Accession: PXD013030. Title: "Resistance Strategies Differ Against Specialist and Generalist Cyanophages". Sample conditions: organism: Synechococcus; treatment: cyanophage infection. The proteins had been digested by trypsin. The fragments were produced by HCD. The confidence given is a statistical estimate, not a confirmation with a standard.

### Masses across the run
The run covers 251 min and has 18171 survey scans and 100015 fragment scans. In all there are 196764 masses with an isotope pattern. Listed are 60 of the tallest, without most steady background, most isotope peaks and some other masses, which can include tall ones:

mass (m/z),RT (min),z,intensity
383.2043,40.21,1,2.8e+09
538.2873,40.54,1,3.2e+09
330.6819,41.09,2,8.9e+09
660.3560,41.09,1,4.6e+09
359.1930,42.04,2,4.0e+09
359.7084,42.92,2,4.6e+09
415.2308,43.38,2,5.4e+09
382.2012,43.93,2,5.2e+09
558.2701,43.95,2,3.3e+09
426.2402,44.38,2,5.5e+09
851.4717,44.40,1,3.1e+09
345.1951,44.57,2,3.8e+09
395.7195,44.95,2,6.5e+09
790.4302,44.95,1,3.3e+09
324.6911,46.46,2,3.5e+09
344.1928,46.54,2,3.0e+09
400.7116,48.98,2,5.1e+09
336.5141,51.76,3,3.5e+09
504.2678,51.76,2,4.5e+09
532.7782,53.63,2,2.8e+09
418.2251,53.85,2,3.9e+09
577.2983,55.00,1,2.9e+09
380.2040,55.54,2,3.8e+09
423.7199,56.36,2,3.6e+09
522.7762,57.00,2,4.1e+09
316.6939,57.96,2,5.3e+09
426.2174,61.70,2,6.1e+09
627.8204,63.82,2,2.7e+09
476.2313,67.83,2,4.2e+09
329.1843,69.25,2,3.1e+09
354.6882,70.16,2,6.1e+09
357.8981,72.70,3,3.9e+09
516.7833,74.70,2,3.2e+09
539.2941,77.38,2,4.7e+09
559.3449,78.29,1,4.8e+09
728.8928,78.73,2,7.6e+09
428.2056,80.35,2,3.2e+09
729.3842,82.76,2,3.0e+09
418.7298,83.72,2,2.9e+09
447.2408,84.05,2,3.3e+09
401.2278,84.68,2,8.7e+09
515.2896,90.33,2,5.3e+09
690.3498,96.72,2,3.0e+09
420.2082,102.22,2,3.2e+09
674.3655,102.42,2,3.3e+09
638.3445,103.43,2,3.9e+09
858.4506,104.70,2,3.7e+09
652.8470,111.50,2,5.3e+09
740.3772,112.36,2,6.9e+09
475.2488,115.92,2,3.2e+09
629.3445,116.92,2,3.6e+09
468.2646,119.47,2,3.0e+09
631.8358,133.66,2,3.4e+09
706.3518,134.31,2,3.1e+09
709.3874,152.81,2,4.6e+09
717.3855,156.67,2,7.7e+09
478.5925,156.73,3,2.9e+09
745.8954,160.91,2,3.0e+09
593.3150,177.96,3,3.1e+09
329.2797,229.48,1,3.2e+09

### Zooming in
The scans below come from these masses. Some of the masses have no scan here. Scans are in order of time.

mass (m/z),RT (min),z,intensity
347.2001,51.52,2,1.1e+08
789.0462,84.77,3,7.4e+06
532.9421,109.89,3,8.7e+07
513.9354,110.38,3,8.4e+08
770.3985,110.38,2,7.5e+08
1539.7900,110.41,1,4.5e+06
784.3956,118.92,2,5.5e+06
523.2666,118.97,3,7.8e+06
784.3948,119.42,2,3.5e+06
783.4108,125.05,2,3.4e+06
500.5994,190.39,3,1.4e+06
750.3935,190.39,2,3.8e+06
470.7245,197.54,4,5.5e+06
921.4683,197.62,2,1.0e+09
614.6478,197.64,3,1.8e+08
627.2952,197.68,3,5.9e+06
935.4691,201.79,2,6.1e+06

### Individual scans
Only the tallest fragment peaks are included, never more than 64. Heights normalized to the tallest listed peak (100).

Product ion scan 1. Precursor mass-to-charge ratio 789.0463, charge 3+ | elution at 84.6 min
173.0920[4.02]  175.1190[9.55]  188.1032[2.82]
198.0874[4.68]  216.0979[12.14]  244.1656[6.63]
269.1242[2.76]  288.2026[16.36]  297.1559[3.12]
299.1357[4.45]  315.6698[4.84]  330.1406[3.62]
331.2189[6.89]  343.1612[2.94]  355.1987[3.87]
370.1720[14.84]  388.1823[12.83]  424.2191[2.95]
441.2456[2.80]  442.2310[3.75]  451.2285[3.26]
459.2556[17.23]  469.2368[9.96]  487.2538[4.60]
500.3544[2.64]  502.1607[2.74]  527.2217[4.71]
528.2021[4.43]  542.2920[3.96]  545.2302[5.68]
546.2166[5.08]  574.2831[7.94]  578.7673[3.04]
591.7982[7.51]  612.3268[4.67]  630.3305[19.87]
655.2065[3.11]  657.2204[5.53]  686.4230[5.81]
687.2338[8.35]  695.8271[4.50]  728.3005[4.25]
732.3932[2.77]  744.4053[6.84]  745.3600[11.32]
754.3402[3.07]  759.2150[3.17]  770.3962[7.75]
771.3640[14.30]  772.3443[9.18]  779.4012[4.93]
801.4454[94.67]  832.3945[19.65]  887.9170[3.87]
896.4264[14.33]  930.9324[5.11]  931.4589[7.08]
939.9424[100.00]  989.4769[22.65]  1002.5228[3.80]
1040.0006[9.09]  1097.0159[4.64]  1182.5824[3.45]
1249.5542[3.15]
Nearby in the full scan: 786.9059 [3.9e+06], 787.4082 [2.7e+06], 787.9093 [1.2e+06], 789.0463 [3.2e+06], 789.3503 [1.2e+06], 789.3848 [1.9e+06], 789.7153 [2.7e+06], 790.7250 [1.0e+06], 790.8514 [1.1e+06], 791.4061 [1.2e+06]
Matches:
* ATNTVSQSSVSTTAVADDPSDRR	0.99
Marked peaks: b2 (173.0920) | y1 (175.1190) | internal-TN-CO (188.1032) | internal-TN-H2O (198.0874) | internal-TN (216.0979) | b3-H2O (269.1242) | y5 2+ (315.6698) | y2 (331.2189) | b4-H2O (370.1720) | b4 (388.1823) | a5 (459.2556) | b5-H2O (469.2368) | b5 (487.2538) | b6 (574.2831) | y5-H2O (612.3268) | y5 (630.3305) | y13 2+ (695.8271) | y6 (745.3600) | b8-H2O (771.3640) | b8-NH3 (772.3443) | y16 2+ (832.3945) | y17-NH3 2+ (887.9170) | y17 2+ (896.4264) | y18-H2O 2+ (930.9324) | y18 2+ (939.9424) | y19 2+ (989.4769) | y20 2+ (1040.0006) | y21 2+ (1097.0159)

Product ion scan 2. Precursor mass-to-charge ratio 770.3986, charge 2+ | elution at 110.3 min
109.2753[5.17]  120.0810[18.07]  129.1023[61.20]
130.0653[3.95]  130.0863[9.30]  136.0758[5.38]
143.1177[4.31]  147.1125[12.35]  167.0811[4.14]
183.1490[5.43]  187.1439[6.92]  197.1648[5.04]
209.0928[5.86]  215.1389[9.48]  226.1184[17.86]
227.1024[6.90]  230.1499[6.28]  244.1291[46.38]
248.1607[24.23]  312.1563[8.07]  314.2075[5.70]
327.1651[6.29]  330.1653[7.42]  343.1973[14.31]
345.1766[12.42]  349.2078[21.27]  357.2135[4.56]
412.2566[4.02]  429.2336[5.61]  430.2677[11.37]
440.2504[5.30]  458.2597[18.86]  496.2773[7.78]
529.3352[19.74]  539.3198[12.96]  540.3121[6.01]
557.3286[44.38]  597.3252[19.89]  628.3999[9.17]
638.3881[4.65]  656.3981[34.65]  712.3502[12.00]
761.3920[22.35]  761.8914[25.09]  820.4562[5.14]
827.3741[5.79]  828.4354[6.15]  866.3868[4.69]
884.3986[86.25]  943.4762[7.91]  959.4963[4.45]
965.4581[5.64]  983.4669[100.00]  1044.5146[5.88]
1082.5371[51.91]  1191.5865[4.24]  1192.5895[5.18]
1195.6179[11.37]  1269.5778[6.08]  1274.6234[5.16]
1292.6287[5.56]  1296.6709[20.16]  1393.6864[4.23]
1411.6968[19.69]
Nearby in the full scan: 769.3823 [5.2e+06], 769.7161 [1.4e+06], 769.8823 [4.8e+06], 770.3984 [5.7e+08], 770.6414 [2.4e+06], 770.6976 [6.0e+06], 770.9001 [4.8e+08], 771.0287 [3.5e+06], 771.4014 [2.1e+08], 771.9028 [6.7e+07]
Matches:
* KDTLVVGDDTFTTK	0.99
Marked peaks: immonium F (120.0810) | y1-H2O (129.1023) | y1-NH3 (130.0863) | y1 (147.1125) | internal-TL-CO (187.1439) | internal-TL (215.1389) | b2-H2O (226.1184) | b2-NH3 (227.1024) | y2-H2O (230.1499) | b2 (244.1291) | y2 (248.1607) | internal-DTL-H2O (312.1563) | internal-TLV (314.2075) | b3-H2O (327.1651) | internal-DTL (330.1653) | b3 (345.1766) | y3 (349.2078) | b7 2+ (357.2135) | internal-DTLV (429.2336) | a4 (430.2677) | b4-H2O (440.2504) | b4 (458.2597) | y4 (496.2773) | a5 (529.3352) | b5-H2O (539.3198) | b5 (557.3286) | y5 (597.3252) | a6 (628.3999) | b6-H2O (638.3881) | b6 (656.3981) | y6 (712.3502) | precursor-H2O 2+ (761.3920) | precursor-NH3 2+ (761.8914) | y7 (827.3741) | y8-H2O (866.3868) | y8 (884.3986) | b9 (943.4762) | y9-H2O (965.4581) | y9 (983.4669) | b10 (1044.5146) | y10 (1082.5371) | b11 (1191.5865) | b11 M+1 (1192.5895) | y11 (1195.6179) | b12-H2O (1274.6234) | b12 (1292.6287) | y12 (1296.6709) | b13 (1393.6864) | y13 (1411.6968)

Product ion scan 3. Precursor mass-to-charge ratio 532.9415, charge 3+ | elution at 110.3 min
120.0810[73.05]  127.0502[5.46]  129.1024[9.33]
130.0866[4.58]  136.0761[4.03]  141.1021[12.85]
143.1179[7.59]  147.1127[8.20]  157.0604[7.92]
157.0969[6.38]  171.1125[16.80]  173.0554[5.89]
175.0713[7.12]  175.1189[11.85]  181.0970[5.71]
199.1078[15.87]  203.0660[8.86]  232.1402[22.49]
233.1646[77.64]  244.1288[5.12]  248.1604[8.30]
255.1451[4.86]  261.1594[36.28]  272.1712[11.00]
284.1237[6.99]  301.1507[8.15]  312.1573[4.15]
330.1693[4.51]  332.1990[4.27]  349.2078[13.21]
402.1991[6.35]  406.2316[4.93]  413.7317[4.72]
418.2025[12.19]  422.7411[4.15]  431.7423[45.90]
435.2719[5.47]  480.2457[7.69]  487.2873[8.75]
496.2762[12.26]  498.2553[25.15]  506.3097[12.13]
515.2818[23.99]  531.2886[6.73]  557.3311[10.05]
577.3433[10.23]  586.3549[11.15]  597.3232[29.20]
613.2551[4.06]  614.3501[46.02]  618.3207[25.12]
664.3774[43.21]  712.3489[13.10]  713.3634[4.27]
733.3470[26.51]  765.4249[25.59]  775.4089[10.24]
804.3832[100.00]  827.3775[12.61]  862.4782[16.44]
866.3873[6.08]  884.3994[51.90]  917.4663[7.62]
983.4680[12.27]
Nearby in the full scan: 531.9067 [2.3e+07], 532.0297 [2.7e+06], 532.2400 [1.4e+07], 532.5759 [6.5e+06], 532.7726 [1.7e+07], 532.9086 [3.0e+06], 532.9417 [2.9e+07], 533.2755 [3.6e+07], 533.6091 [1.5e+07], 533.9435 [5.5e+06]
Compared with scan 2, this peptide measures about 57.02 Da heavier. Shared peaks include that scan's y2, y3, y4, y5, y6, y7, y8 and y9. Shifted by that mass: scan 2's b2 to 301.1507, b3 to 402.1991, b4 to 515.2818, b5 to 614.3501.
Matches:
* [Carbamidomethyl]-KDTLVVGDDTFTTK	0.65
* something unlisted	0.35
Marked peaks: immonium F (120.0810) | y1-H2O (129.1024) | y1-NH3 (130.0866) | y1 (147.1127) | y2 (248.1604) | b2-NH3 (284.1237) | b2 (301.1507) | y3 (349.2078) | b3 (402.1991) | a4 (487.2873) | y4 (496.2762) | b4-NH3 (498.2553) | b4 (515.2818) | a5 (586.3549) | y5 (597.3232) | b5 (614.3501) | y6 (712.3489) | y7 (827.3775) | y8-H2O (866.3873) | y8 (884.3994) | y9 (983.4680)

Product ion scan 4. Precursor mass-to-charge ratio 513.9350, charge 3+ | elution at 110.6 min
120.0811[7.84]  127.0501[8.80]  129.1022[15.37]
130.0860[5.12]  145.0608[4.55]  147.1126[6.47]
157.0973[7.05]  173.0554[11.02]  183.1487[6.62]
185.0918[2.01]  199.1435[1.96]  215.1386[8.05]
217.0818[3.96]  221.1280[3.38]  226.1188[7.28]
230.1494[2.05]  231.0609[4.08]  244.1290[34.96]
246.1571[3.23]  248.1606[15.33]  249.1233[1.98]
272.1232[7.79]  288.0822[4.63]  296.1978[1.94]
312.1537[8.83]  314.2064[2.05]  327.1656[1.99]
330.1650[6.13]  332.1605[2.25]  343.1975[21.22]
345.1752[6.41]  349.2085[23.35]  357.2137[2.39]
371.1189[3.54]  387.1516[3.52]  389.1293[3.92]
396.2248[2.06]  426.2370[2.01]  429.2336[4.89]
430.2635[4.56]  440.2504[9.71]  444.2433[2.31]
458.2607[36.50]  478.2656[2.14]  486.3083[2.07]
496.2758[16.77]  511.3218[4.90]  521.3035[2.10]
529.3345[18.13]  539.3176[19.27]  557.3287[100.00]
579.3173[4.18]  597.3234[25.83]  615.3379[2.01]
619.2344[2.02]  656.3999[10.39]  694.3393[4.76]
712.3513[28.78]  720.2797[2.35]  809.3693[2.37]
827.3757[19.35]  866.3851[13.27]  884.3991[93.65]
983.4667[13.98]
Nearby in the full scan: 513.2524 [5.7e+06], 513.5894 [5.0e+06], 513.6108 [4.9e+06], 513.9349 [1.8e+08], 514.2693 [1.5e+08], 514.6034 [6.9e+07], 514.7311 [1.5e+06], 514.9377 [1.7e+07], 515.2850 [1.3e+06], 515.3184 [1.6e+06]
Same neutral mass as scan 2, at another charge and at about the same time. The peaks in common include that scan's y2, y3, y4, y5, y6, y7, y8 and y9.
Matches:
* KDTLVVGDDTFTTK	0.99
Marked peaks: immonium F (120.0811) | y1-H2O (129.1022) | y1-NH3 (130.0860) | internal-GD-CO (145.0608) | y1 (147.1126) | internal-VG (157.0973) | internal-GD (173.0554) | internal-VV (199.1435) | internal-TL (215.1386) | internal-DT (217.0818) | internal-TF-CO (221.1280) | b2-H2O (226.1188) | y2-H2O (230.1494) | internal-DD (231.0609) | b2 (244.1290) | y2 (248.1606) | internal-TF (249.1233) | internal-VGD (272.1232) | internal-GDD (288.0822) | internal-TLV-H2O (296.1978) | internal-DTL-H2O (312.1537) | internal-TLV (314.2064) | b3-H2O (327.1656) | internal-DTL (330.1650) | b3 (345.1752) | y3 (349.2085) | b7 2+ (357.2137) | internal-VGDD (387.1516) | internal-GDDT (389.1293) | internal-DTLV (429.2336) | a4 (430.2635) | b4-H2O (440.2504) | b4 (458.2607) | y4-H2O (478.2656) | y4 (496.2758) | a5 (529.3345) | b5-H2O (539.3176) | b5 (557.3287) | y5-H2O (579.3173) | y5 (597.3234) | b6 (656.3999) | y6-H2O (694.3393) | y6 (712.3513) | y7-H2O (809.3693) | y7 (827.3757) | y8-H2O (866.3851) | y8 (884.3991) | y9 (983.4667)

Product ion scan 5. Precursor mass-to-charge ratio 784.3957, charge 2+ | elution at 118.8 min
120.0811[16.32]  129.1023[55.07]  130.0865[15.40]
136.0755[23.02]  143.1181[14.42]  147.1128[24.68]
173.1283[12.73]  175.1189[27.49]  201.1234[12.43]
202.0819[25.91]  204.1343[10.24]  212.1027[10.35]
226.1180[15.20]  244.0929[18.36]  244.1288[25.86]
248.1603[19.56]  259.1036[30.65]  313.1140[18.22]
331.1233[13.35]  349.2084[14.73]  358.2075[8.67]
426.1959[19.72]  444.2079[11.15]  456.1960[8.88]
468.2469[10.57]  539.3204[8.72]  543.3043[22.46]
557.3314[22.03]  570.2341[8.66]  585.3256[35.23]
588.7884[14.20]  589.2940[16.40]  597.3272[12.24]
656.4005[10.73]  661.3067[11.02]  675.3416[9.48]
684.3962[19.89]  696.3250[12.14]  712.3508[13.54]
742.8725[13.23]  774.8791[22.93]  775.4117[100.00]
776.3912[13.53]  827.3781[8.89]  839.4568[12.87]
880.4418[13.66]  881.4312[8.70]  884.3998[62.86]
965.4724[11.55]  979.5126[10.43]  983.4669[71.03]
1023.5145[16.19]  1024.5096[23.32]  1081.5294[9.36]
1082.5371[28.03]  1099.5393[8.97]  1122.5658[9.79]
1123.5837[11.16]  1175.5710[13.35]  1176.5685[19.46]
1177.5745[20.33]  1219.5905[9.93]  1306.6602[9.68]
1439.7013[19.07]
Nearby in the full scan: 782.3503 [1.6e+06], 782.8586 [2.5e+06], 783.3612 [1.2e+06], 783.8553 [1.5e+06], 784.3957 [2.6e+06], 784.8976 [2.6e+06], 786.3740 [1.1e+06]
Relative to scan 4, this peptide measures about 27.99 Da heavier. The peaks in common include scan 4's y1, y2, y3, y5, y6, y7, y8 and y9. Shifted by that mass: that scan's b5 to 585.3256, b6 to 684.3962.
Matches:
* KDT[Formyl]LVVGDDTFTTK	0.90
Marked peaks: immonium F (120.0811) | y1-H2O (129.1023) | y1-NH3 (130.0865) | y1 (147.1128) | b2-H2O (226.1180) | b2 (244.1288) | y2 (248.1603) | y3 (349.2084) | b4-H2O (468.2469) | a5 (557.3314) | b5 (585.3256) | y5 (597.3272) | a6 (656.4005) | b6 (684.3962) | y6 (712.3508) | y7 (827.3781) | y8 (884.3998) | y9 (983.4669) | y10 (1082.5371) | b11 (1219.5905) | y12-H2O (1306.6602) | y13 (1439.7013)

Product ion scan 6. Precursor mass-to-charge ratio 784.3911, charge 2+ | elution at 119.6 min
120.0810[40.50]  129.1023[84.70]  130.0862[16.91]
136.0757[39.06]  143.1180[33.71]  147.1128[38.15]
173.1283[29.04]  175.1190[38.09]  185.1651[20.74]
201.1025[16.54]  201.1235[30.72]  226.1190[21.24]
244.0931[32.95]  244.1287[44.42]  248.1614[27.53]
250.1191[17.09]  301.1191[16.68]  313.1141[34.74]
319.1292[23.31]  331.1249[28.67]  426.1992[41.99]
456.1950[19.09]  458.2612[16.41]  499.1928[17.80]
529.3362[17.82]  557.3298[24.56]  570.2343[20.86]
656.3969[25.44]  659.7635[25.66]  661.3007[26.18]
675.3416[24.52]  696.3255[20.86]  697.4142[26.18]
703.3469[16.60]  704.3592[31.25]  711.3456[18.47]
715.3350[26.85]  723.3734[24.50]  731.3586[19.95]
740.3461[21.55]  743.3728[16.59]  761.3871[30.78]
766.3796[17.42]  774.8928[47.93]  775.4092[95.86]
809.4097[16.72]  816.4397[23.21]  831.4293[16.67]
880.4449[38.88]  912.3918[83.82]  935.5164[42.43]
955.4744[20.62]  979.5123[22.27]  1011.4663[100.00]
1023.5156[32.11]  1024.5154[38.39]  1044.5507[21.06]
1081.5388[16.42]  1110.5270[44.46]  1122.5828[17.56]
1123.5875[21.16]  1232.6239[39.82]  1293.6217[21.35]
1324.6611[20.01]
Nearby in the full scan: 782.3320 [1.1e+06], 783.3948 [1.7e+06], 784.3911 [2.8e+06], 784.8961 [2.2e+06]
Matches:
* KDTLVVGDDTFT[Formyl]TK	0.45
* KDTLVVGDDT[Formyl]FTTK	0.40
* something unlisted	0.15
Marked peaks for the first candidate: immonium F (120.0810) | y1-H2O (129.1023) | y1-NH3 (130.0862) | y1 (147.1128) | b2-H2O (226.1190) | b2 (244.1287) | y2 (248.1614) | b4 (458.2612) | a5 (529.3362) | b5 (557.3298) | b6 (656.3969) | b13 2+ (711.3456) | y6 (740.3461) | y8 (912.3918) | y9 (1011.4663) | y10 (1110.5270) | y12 (1324.6611)

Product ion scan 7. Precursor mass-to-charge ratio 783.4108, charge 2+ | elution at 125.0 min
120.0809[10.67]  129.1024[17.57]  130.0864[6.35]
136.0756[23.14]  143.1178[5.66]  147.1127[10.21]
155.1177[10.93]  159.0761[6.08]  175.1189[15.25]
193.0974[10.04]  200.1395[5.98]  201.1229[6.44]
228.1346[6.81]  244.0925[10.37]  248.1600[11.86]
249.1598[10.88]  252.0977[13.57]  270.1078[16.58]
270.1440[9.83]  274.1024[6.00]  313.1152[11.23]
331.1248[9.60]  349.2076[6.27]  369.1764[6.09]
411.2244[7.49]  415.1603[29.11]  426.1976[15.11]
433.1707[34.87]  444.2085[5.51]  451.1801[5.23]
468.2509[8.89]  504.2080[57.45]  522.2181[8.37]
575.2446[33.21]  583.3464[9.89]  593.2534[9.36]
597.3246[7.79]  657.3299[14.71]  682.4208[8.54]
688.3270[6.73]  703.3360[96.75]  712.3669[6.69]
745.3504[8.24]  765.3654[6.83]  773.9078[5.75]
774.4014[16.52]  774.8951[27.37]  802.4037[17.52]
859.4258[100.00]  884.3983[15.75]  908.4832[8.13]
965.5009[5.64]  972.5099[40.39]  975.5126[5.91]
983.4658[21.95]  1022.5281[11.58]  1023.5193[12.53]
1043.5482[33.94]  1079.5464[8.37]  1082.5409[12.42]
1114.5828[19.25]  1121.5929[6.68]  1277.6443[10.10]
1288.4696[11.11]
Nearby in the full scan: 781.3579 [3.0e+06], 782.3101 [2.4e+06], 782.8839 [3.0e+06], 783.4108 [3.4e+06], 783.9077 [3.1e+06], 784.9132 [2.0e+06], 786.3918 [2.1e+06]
Against scan 4, the neutral mass is about 26.02 Da heavier. Recurring here: that scan's y1, y2, y3, y5, y8 and y9. Moved by the same mass: that scan's b5 to 583.3464.
Matches:
* [Delta:H(2)C(2)]-KDTLVVGDDTFTTK	0.55
* something unlisted	0.45
Marked peaks: immonium F (120.0809) | y1-H2O (129.1024) | y1-NH3 (130.0864) | y1 (147.1127) | b1 (155.1177) | y2 (248.1600) | b2 (270.1440) | y3 (349.2076) | b5 (583.3464) | y5 (597.3246) | precursor-H2O 2+ (774.4014) | precursor-NH3 2+ (774.8951) | y8 (884.3983) | y9 (983.4658) | y10 (1082.5409)

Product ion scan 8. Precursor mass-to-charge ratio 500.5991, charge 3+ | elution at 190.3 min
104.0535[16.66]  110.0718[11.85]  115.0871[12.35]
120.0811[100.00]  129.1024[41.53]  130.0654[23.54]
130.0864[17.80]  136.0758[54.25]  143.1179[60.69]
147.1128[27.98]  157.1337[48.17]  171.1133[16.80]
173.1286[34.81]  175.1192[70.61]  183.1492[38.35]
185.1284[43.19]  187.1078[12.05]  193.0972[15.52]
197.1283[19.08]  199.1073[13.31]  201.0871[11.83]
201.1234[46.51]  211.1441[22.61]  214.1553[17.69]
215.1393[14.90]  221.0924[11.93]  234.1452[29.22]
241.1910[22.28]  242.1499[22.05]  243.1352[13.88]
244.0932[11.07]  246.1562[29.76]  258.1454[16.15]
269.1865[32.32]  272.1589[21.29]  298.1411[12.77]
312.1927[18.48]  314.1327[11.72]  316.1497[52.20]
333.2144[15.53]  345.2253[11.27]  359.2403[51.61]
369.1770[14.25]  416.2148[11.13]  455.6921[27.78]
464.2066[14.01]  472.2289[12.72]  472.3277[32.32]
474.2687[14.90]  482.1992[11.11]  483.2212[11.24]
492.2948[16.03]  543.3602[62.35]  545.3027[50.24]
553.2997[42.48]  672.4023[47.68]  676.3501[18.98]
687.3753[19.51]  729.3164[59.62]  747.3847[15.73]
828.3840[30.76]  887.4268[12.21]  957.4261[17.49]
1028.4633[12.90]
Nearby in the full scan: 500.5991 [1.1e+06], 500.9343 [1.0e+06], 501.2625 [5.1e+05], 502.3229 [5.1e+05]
Matches:
* DNVRDEVEALLAR	0.99
Marked peaks: y1 (175.1192) | y2 (246.1562) | y3 (359.2403) | y4 (472.3277) | y5 (543.3602) | y6 (672.4023) | b6 (729.3164) | b7 (828.3840) | b8 (957.4261) | b9 (1028.4633)

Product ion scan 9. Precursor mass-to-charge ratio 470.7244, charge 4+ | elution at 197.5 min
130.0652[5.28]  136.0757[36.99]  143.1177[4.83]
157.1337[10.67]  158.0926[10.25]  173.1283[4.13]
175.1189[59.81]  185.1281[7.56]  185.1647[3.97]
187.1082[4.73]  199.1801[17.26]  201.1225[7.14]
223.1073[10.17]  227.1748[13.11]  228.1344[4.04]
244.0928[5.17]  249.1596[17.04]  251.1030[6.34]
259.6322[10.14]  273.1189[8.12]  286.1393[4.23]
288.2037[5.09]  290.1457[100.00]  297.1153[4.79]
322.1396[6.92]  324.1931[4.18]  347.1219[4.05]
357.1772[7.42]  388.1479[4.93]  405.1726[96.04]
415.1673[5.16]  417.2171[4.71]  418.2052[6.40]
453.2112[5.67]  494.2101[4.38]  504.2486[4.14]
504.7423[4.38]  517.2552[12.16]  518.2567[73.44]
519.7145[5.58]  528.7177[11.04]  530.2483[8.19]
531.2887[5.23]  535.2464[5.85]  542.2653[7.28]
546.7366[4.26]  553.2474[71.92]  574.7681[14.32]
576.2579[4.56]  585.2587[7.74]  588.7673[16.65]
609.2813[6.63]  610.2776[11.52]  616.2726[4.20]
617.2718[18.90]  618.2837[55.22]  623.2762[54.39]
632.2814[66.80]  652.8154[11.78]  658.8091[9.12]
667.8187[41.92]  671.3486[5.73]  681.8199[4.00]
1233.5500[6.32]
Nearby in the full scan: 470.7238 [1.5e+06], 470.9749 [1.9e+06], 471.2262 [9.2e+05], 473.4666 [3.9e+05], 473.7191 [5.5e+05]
Matches:
* YISYALLAGDASVLDDR and a calcium ion in place of two protons (+37.947 Da), position not fixed by the fragments	0.40
* something unlisted	0.60
Marked peaks: immonium Y (136.0757) | internal-AL-CO (157.1337) | y1-NH3 (158.0926) | internal-IS-CO (173.1283) | y1 (175.1189) | internal-AL (185.1281) | internal-SV (187.1082) | internal-LL-CO (199.1801) | internal-IS (201.1225) | internal-SY-CO (223.1073) | internal-LL (227.1748) | a2 (249.1596) | internal-SY (251.1030) | y4 2+ (259.6322) | y2-NH3 (273.1189) | y2 (290.1457) | internal-SYA (322.1396) | y3-NH3 (388.1479) | y3 (405.1726) | y4 (518.2567) | y10-H2O 2+ (519.7145) | y10 2+ (528.7177) | y11-H2O 2+ (576.2579) | y11 2+ (585.2587)

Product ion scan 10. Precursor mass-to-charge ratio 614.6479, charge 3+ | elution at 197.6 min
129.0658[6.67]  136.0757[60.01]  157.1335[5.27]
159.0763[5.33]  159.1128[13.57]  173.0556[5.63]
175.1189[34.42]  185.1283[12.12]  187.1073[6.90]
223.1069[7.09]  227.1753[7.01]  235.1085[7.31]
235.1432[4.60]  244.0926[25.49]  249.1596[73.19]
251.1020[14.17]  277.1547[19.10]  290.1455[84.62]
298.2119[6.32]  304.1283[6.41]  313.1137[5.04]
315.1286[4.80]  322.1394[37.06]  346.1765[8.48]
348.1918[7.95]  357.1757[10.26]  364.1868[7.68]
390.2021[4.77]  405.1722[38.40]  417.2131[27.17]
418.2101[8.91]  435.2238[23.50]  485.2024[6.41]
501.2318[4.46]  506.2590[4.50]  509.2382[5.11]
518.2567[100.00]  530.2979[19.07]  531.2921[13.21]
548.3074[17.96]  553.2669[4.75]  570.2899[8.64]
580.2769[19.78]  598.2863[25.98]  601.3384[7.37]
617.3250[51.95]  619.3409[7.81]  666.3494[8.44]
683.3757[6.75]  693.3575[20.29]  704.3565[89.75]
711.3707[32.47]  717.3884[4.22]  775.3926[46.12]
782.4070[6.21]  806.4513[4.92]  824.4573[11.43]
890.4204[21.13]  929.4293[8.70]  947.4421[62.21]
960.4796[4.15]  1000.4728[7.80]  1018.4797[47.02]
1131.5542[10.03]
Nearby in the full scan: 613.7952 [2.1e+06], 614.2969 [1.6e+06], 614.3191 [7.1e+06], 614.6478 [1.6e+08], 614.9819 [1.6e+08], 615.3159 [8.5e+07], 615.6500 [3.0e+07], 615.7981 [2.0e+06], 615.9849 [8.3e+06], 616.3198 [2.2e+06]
Matches:
* YISYALLAGDASVLDDR	0.99
Marked peaks: internal-AG (129.0658) | immonium Y (136.0757) | internal-AL-CO (157.1335) | internal-AS (159.0763) | internal-SV-CO (159.1128) | internal-GD (173.0556) | y1 (175.1189) | internal-AL (185.1283) | internal-SV (187.1073) | internal-SY-CO (223.1069) | internal-LL (227.1753) | internal-YA (235.1085) | internal-AGD (244.0926) | a2 (249.1596) | internal-SY (251.1020) | b2 (277.1547) | y2 (290.1455) | internal-ALL (298.2119) | internal-SYA-H2O (304.1283) | internal-AGDA (315.1286) | internal-SYA (322.1394) | b3-H2O (346.1765) | internal-YAL (348.1918) | internal-LAGD (357.1757) | b3 (364.1868) | y3 (405.1722) | internal-ISYA (435.2238) | y4-NH3 (501.2318) | b4-H2O (509.2382) | y4 (518.2567) | a5 (570.2899) | b5-H2O (580.2769) | b5 (598.2863) | y5 (617.3250) | a6 (683.3757) | b6-H2O (693.3575) | y6 (704.3565) | b6 (711.3707) | y7 (775.3926) | b7-H2O (806.4513) | b7 (824.4573) | y8 (890.4204) | y9-H2O (929.4293) | y9 (947.4421) | y10-H2O (1000.4728) | y10 (1018.4797) | y11 (1131.5542)

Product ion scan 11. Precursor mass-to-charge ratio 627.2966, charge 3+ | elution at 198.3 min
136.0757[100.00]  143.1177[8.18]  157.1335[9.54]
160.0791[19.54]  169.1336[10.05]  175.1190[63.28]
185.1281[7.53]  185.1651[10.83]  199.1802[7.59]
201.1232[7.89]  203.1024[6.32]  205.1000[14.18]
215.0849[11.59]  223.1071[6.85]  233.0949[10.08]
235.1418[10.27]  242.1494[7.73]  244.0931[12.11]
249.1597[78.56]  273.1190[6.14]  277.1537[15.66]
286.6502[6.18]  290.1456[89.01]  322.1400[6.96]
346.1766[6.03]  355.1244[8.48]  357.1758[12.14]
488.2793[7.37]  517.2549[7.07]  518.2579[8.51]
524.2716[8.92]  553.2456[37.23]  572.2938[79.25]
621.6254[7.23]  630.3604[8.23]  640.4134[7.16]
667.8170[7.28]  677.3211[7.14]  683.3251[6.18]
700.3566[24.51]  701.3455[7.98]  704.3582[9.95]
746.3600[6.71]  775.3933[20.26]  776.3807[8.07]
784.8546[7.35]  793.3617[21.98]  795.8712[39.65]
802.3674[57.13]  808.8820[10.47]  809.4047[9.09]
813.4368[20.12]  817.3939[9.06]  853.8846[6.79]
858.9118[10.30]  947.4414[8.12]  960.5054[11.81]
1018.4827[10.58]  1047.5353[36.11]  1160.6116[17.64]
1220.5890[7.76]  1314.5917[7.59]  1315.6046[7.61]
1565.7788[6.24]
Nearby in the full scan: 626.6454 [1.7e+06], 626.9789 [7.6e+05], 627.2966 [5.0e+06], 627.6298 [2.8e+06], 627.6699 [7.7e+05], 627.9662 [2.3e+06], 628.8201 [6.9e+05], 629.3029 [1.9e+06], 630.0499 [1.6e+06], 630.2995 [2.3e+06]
Matches: unidentified

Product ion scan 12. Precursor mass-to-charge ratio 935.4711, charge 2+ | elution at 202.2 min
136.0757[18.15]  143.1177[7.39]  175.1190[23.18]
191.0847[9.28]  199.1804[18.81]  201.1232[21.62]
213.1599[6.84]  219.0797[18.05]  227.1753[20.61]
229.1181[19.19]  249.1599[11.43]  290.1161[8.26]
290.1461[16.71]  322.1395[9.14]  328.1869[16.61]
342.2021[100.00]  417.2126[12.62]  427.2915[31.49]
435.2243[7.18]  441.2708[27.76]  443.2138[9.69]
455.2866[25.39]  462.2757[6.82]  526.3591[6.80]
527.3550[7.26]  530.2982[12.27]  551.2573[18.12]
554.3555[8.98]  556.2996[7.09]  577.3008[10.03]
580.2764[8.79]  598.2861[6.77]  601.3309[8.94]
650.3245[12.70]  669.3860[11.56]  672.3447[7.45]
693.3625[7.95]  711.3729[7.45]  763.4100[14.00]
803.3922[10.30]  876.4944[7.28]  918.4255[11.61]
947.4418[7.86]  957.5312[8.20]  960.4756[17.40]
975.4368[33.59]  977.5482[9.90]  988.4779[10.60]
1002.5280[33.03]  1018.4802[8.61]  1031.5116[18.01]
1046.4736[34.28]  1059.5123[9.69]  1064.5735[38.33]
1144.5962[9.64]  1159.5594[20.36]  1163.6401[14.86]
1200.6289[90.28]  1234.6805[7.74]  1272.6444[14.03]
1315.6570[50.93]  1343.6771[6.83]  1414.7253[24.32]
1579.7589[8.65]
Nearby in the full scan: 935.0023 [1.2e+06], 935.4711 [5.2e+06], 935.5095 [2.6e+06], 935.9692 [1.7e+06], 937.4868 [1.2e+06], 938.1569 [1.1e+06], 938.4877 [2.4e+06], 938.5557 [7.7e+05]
Against scan 10, the neutral mass is about 28.01 Da heavier. Recurring here: scan 10's b5, b6, y1 and y2. Moved by the same mass: that scan's y7 to 803.3922, y8 to 918.4255, y9 to 975.4368, y10 to 1046.4736, y11 to 1159.5594.
Matches:
* YISYALLAGDAS[Formyl]VLDDR	0.85
* something unlisted	0.15
Marked peaks: immonium Y (136.0757) | y1 (175.1190) | a2 (249.1599) | y2 (290.1461) | internal-SYA (322.1395) | internal-S[Formyl]VL (328.1869) | internal-ISYA (435.2243) | internal-S[Formyl]VLD (443.2138) | y11 2+ (580.2764) | b5 (598.2861) | y13 2+ (672.3447) | b6-H2O (693.3625) | b6 (711.3729) | y7 (803.3922) | y8 (918.4255) | y9 (975.4368) | y10 (1046.4736) | y11 (1159.5594) | y12 (1272.6444) | y13 (1343.6771)

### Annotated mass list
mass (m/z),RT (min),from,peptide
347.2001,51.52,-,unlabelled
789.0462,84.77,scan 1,ATNTVSQSSVSTTAVADDPSDRR
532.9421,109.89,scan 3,[Carbamidomethyl]-KDTLVVGDDTFTTK (uncertain)
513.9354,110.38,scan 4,KDTLVVGDDTFTTK
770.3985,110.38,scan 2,KDTLVVGDDTFTTK
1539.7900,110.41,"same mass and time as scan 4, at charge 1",KDTLVVGDDTFTTK
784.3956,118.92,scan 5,KDT[Formyl]LVVGDDTFTTK
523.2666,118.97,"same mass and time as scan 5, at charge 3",KDT[Formyl]LVVGDDTFTTK
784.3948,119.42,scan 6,KDTLVVGDDTFT[Formyl]TK (site uncertain)
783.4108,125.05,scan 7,[Delta:H(2)C(2)]-KDTLVVGDDTFTTK (uncertain)
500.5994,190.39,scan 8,DNVRDEVEALLAR
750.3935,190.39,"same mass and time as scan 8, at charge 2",DNVRDEVEALLAR
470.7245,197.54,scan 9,YISYALLAGDASVLDDR with a calcium ion in place of two protons (+37.947 Da) (unlocalised) (only a guess)
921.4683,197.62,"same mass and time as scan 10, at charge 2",YISYALLAGDASVLDDR
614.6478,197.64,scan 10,YISYALLAGDASVLDDR
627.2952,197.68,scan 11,unlabelled
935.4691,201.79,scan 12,YISYALLAGDAS[Formyl]VLDDR